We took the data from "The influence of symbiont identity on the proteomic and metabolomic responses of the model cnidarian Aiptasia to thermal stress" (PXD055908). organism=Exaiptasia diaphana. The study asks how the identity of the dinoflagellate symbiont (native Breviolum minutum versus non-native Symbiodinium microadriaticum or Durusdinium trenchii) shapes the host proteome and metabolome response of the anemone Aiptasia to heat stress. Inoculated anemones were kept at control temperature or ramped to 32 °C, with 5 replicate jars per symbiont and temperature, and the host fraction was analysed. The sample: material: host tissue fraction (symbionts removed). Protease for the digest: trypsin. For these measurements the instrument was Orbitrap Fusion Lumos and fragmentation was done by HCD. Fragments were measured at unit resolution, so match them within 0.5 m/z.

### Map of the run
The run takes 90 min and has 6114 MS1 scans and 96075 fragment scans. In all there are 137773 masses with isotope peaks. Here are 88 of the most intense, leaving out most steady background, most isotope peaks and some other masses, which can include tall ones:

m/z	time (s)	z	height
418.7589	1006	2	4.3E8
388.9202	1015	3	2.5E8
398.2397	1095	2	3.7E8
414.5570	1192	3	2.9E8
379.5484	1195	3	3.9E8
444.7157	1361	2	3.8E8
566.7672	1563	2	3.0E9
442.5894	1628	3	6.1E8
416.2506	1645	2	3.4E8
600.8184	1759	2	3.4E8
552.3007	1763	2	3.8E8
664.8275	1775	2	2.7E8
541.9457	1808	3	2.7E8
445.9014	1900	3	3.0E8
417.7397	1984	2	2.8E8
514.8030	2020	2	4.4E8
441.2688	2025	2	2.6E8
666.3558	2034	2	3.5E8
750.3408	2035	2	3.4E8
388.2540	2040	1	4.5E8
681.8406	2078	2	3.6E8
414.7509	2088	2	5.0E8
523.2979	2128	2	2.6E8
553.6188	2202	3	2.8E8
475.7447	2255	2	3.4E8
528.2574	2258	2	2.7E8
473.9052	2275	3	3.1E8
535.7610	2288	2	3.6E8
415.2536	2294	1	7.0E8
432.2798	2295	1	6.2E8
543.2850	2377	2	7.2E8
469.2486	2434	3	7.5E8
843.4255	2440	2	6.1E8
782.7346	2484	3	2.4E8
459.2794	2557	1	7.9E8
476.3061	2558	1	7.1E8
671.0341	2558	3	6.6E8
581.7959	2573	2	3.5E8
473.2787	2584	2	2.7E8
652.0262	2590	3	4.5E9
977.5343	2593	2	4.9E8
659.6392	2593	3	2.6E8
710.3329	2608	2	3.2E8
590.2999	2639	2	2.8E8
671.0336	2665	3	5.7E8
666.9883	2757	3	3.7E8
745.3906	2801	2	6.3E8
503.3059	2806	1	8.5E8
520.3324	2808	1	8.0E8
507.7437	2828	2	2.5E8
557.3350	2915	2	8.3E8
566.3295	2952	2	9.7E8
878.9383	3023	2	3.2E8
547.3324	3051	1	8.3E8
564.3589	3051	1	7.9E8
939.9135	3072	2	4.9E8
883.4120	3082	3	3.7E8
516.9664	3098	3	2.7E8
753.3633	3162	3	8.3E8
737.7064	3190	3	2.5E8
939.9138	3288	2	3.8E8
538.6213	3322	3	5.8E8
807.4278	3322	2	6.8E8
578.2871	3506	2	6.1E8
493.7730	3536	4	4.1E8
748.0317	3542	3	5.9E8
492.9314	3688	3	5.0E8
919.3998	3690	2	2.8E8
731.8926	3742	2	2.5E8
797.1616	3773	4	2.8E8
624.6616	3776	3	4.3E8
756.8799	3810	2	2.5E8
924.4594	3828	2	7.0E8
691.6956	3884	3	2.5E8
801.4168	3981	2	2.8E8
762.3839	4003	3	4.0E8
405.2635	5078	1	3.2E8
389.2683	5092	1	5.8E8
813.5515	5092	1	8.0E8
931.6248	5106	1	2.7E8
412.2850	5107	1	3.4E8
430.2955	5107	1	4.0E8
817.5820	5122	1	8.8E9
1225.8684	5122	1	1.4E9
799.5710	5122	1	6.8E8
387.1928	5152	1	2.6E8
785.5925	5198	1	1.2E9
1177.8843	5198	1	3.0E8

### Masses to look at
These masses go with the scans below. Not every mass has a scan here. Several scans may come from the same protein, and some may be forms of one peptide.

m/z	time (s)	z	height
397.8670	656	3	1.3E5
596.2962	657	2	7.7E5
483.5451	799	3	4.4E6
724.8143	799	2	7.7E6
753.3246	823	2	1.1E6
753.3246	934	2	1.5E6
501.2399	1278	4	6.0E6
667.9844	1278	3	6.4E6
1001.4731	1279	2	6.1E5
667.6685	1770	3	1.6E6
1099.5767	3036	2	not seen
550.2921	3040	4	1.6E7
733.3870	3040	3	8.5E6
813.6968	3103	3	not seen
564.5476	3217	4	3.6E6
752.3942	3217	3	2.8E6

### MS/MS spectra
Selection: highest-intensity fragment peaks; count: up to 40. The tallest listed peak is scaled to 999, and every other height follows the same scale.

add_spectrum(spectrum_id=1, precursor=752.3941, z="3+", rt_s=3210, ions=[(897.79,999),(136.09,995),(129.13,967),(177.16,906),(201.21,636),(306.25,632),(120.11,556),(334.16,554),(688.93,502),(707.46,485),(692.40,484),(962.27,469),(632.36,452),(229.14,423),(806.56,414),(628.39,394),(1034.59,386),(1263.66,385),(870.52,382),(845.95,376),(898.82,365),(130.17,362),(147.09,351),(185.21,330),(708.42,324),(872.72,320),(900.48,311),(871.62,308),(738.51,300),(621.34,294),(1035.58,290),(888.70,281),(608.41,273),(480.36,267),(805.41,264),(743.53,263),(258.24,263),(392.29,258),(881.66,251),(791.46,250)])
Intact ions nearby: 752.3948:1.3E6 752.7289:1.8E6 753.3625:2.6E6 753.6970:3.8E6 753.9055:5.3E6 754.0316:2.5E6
ID: (cam)-FEKPFSNEGKDLVVQFSVK
Reliability: 0.70
Peak assignments: y1 (147.09) | y4 (480.36) | y5 (608.41) | y6 (707.46) | y7 (806.56) | y9 (1034.59) | y16++ (897.79) | b2 (334.16) | b16++ (962.27) | y1-H2O (129.13) | a1 (177.16) | a2 (306.25) | b15++ or y16-H2O++ (888.70) | imm(F) (120.11) | y9 13C (1035.58)

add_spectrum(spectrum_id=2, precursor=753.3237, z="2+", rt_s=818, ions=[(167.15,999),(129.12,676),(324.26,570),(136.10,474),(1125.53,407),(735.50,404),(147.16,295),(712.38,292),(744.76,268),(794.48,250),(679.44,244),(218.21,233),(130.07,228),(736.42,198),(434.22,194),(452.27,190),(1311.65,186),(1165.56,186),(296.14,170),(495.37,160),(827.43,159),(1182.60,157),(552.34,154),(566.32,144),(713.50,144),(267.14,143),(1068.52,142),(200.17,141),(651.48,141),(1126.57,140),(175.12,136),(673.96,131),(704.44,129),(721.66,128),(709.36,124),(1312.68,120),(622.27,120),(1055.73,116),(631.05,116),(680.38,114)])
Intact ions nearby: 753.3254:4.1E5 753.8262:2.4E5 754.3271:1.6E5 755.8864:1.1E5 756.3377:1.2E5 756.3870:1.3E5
ID: H(cam)EQNIDC(cam)GGGYAK
Reliability: 0.45
Close rivals: (cam)-HEQNIDC(cam)GGGYAK (prob. 0.25)
Too few site-determining ions to place the modification firmly.
Peak assignments for the leading candidate: y1 (147.16) | y2 (218.21) | y5 (495.37) | y6 (552.34) | y7 (712.38) | y8 (827.43) | y11 (1182.60) | y12 (1311.65) | b2 (324.26) | b3 (452.27) | b4 (566.32) | b5 (679.44) | b6 (794.48) | b9 (1068.52) | b10 (1125.53) | y1-H2O (129.12) | y2-H2O (200.17) | y11-NH3 (1165.56) | b3-H2O (434.22) | a1 (167.15) | a2 (296.14) | a5 (651.48) | imm(Y) (136.10) | b5 13C (680.38) | y7 13C (713.50) | b10 13C (1126.57) | y12 13C (1312.68)

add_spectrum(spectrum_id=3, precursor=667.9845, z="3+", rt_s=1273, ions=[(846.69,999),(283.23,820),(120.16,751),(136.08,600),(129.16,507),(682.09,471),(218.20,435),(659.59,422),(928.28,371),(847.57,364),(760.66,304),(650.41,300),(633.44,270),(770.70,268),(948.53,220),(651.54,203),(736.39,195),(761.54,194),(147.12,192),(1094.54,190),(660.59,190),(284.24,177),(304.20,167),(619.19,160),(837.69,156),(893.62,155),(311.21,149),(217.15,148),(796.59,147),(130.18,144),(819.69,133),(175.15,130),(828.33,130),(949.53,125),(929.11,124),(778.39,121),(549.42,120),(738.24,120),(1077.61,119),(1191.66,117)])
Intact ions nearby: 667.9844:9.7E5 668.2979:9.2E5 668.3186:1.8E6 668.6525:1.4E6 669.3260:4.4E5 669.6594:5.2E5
ID: FYGDAEKDKGIQTSEDAK
Reliability: 0.99
Peak assignments: y1 (147.12) | y2 (218.20) | y5 (549.42) | y6 (650.41) | y7 (778.39) | y9 (948.53) | y11 (1191.66) | y14++ (760.66) | y16++ (846.69) | y17++ (928.28) | y17+++ (619.19) | b2 (311.21) | y1-H2O (129.16) | y6-NH3 (633.44) | y16-H2O++ (837.69) | b10-NH3 (1094.54) | a2 (283.23) | imm(F) (120.16) | imm(Y) (136.08) | y9 13C (949.53)

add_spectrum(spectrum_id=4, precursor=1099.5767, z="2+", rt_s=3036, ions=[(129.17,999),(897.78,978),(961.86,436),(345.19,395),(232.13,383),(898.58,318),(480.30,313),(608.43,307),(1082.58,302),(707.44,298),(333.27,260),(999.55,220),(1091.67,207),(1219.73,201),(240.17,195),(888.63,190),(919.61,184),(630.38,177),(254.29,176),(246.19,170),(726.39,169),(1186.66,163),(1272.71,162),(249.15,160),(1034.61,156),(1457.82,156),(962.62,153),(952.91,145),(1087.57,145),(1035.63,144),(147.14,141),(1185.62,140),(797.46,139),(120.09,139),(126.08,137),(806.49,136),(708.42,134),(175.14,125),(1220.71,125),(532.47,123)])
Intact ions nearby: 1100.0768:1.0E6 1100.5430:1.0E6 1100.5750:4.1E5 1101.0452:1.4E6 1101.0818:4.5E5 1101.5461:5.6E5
ID: FEKPFSNEGKDLVVQFSVK
Reliability: 0.99
Peak assignments: y1 (147.14) | y2 (246.19) | y3 (333.27) | y4 (480.30) | y5 (608.43) | y6 (707.44) | y7 (806.49) | y8 (919.61) | y9 (1034.61) | y11 (1219.73) | y16++ (897.78) | y17++ (961.86) | y1-H2O (129.17) | y16-H2O++ (888.63) | a2 (249.15) | y11 13C (1220.71)

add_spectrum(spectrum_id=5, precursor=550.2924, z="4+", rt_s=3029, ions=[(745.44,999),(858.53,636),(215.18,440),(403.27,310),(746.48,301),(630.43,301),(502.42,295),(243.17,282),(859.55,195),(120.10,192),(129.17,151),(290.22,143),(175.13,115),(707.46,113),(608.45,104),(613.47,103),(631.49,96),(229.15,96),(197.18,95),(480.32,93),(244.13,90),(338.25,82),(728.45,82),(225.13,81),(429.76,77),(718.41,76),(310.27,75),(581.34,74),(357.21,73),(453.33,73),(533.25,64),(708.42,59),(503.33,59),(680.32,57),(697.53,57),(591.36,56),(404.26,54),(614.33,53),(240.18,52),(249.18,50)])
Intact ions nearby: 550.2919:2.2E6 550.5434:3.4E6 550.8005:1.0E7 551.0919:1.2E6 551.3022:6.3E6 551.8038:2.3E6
Same neutral mass as scan 4, in a different charge state and at about the same time. Shared peaks include scan 4's y4, y5 and y6.
ID: FEKPFSNEGKDLVVQFSVK
Reliability: 0.90
Peak assignments: y4 (480.32) | y5 (608.45) | y6 (707.46) | b4 (502.42) | y1-H2O (129.17) | y2-NH3 (229.15) | y5-NH3 (591.36) | b6-H2O (718.41) | a2 (249.18) | imm(F) (120.10) | b4 13C (503.33) | y6 13C (708.42)

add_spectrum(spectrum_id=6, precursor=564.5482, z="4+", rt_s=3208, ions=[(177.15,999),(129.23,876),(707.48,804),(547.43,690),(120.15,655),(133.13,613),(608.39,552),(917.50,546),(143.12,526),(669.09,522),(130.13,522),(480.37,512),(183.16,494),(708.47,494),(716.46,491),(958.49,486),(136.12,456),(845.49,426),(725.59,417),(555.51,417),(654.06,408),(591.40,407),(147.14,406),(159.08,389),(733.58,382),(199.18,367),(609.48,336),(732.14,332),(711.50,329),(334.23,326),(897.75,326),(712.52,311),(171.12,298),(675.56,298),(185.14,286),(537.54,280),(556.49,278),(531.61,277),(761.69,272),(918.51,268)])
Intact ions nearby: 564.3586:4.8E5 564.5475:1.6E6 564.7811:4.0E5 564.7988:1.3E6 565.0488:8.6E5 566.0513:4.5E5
Compared with scan 5, the neutral mass is about 57.02 Da heavier. Recurring here: scan 5's y4, y5 and y6.
ID: (cam)-FEKPFSNEGKDLVVQFSVK
Reliability: 0.70
Peak assignments: y1 (147.14) | y4 (480.37) | y5 (608.39) | y6 (707.48) | y13++ (732.14) | y16++ (897.75) | b2 (334.23) | b9++ (547.43) | b11++ (669.09) | b12++ (725.59) | y1-H2O (129.23) | a1 (177.15) | imm(F) (120.15)

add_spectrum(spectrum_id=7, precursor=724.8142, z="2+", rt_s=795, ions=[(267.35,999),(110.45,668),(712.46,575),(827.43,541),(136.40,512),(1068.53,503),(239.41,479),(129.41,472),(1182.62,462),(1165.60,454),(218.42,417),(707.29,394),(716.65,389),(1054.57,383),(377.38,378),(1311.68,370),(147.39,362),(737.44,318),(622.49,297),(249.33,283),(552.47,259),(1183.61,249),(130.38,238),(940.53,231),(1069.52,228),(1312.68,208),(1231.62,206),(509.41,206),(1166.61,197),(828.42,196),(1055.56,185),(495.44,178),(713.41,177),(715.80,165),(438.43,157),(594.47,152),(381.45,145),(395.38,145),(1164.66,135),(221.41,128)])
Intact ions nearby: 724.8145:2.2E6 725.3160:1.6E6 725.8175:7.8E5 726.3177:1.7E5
ID: HEQNIDC(cam)GGGYAK
Reliability: 0.99
Peak assignments: y1 (147.39) | y2 (218.42) | y3 (381.45) | y4 (438.43) | y5 (495.44) | y6 (552.47) | y7 (712.46) | y8 (827.43) | y9 (940.53) | y10 (1054.57) | y11 (1182.62) | y12 (1311.68) | b2 (267.35) | b3 (395.38) | b4 (509.41) | b5 (622.49) | b6 (737.44) | b10 (1068.53) | b11 (1231.62) | y11-H2O (1164.66) | y11-NH3 (1165.60) | b2-H2O (249.33) | a5 (594.47) | precursor-H2O++ (715.80) | y7 13C (713.41) | y8 13C (828.42) | y10 13C (1055.56) | b10 13C (1069.52) | y11-NH3 13C (1166.61) | y11 13C (1183.61) | y12 13C (1312.68)

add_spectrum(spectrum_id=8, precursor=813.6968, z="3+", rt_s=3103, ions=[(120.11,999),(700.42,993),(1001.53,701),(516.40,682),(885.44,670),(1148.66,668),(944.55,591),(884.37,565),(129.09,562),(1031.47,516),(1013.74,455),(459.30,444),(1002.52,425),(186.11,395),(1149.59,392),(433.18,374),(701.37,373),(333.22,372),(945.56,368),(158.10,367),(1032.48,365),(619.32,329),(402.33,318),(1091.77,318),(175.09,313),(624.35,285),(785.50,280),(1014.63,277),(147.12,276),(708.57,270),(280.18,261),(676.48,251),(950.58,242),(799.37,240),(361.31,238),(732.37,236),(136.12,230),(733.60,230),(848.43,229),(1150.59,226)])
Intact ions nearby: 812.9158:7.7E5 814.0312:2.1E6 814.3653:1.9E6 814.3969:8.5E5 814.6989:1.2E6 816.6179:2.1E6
ID: NLHGDSPYM(ox)IM(ox)FGPDIC(cam)GPGTK
Reliability: 0.99
Peak assignments: y1 (147.12) | y4 (402.33) | y5 (459.30) | y6 (619.32) | y7 (732.37) | y9 (944.55) | y10 (1001.53) | y11 (1148.66) | b6 (624.35) | b7++ (361.31) | b8 (884.37) | b9 (1031.47) | b9++ (516.40) | imm(F) (120.11) | imm(Y) (136.12) | y9 13C (945.56) | y10 13C (1002.52) | b9 13C (1032.48) | y11 13C (1149.59)

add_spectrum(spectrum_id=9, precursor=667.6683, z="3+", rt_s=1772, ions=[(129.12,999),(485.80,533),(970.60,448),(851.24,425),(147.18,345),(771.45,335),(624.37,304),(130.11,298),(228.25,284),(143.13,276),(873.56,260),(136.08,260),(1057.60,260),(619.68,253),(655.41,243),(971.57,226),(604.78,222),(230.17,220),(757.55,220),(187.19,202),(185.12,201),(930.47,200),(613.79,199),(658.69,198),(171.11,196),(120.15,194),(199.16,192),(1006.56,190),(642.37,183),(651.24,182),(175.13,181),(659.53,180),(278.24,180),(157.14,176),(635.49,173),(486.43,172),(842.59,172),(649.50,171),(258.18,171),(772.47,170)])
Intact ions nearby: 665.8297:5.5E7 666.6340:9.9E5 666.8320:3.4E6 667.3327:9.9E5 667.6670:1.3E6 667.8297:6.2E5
ID: (cam)-DKGIQTSEDAKFYGVSAK
Reliability: 0.25
Close rivals: D(cam)KGIQTSEDAKFYGVSAK (prob. 0.05)
Too few site-determining ions to place the modification firmly.
Peak assignments for the leading candidate: y1 (147.18) | y6 (624.37) | y7 (771.45) | y9 (970.60) | y9++ (485.80) | y12++ (651.24) | y16++ (851.24) | y1-H2O (129.12) | y12-H2O++ (642.37) | imm(F) (120.15) | imm(Y) (136.08) | y7 13C (772.47) | y9 13C (971.57)

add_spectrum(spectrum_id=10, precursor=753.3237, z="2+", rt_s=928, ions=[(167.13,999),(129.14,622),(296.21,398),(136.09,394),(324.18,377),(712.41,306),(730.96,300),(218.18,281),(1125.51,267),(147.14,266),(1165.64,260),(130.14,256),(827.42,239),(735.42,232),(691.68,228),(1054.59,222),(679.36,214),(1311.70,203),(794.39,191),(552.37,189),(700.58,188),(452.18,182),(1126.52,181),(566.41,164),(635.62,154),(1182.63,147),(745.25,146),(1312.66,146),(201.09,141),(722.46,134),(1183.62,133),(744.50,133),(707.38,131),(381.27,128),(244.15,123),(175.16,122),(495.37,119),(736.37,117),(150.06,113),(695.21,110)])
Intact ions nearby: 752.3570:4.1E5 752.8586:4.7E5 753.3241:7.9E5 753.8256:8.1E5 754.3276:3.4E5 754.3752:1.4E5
ID: (cam)-HEQNIDC(cam)GGGYAK
Reliability: 0.50
Close rivals: H(cam)EQNIDC(cam)GGGYAK (prob. 0.40)
Too few site-determining ions to place the modification firmly.
Peak assignments for the leading candidate: y1 (147.14) | y2 (218.18) | y3 (381.27) | y5 (495.37) | y6 (552.37) | y7 (712.41) | y8 (827.42) | y10 (1054.59) | y11 (1182.63) | y12 (1311.70) | b2 (324.18) | b3 (452.18) | b4 (566.41) | b5 (679.36) | b6 (794.39) | b10 (1125.51) | y1-H2O (129.14) | y2-NH3 (201.09) | y11-NH3 (1165.64) | a1 (167.13) | a2 (296.21) | precursor-H2O++ (744.50) | imm(Y) (136.09) | b10 13C (1126.52) | y11 13C (1183.62) | y12 13C (1312.66)

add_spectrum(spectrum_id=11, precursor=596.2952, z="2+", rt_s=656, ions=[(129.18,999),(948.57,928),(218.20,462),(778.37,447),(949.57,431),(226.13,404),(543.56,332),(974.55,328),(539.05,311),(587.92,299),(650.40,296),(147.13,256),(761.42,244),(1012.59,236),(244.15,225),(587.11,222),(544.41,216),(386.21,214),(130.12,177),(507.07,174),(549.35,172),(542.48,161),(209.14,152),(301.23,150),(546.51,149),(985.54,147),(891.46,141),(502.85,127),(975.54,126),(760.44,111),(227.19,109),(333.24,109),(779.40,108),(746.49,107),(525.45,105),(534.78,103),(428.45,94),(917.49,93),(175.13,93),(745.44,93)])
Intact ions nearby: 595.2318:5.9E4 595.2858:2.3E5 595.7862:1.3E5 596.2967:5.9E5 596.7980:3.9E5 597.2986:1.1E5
Compared with scan 3, this peptide measures about 810.36 Da lighter. The peaks in common include scan 3's y1, y2, y5, y6, y7 and y9.
ID: DKGIQTSEDAK
Reliability: 0.99
Peak assignments: y1 (147.13) | y2 (218.20) | y3 (333.24) | y5 (549.35) | y6 (650.40) | y7 (778.37) | y8 (891.46) | y9 (948.57) | y10++ (539.05) | b2 (244.15) | b3 (301.23) | b5 (542.48) | b9 (974.55) | y1-H2O (129.18) | y7-H2O (760.44) | y7-NH3 (761.42) | b2-H2O (226.13) | b5-NH3 (525.45) | y7 13C (779.40) | y9 13C (949.57) | b9 13C (975.54)

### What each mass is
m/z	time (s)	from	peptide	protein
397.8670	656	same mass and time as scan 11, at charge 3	DKGIQTSEDAK	Calreticulin (A0A913X949)
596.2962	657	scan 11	DKGIQTSEDAK	Calreticulin (A0A913X949)
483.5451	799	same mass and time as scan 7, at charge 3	HEQNIDC(cam)GGGYAK	Calreticulin (A0A913X949)
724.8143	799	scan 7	HEQNIDC(cam)GGGYAK	Calreticulin (A0A913X949)
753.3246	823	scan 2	H(cam)EQNIDC(cam)GGGYAK (only a guess)	Calreticulin (A0A913X949), if the peptide is right
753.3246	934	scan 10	(cam)-HEQNIDC(cam)GGGYAK (site uncertain)	Calreticulin (A0A913X949)
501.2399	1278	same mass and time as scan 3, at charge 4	FYGDAEKDKGIQTSEDAK	Calreticulin (A0A913X949)
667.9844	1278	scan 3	FYGDAEKDKGIQTSEDAK	Calreticulin (A0A913X949)
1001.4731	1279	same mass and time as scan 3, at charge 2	FYGDAEKDKGIQTSEDAK	Calreticulin (A0A913X949)
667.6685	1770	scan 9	(cam)-DKGIQTSEDAKFYGVSAK (only a guess)	Calreticulin (A0A913X949), if the peptide is right
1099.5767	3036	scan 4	FEKPFSNEGKDLVVQFSVK	Calreticulin (A0A913X949)
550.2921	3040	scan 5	FEKPFSNEGKDLVVQFSVK	Calreticulin (A0A913X949)
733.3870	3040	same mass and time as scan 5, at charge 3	FEKPFSNEGKDLVVQFSVK	Calreticulin (A0A913X949)
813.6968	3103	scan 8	NLHGDSPYM(ox)IM(ox)FGPDIC(cam)GPGTK	Calreticulin (A0A913X949)
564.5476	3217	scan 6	(cam)-FEKPFSNEGKDLVVQFSVK (uncertain)	Calreticulin (A0A913X949), if the peptide is right
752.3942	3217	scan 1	(cam)-FEKPFSNEGKDLVVQFSVK (uncertain)	Calreticulin (A0A913X949), if the peptide is right

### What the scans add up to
- Scans 3, 4, 5, 7, 8, 10 and 11: 5 peptides of Calreticulin (A0A913X949). These scans cover residues 54-71, 79-110 and 120-141 of its 445 residues. Scans 1, 2, 6 and 9 may belong here too.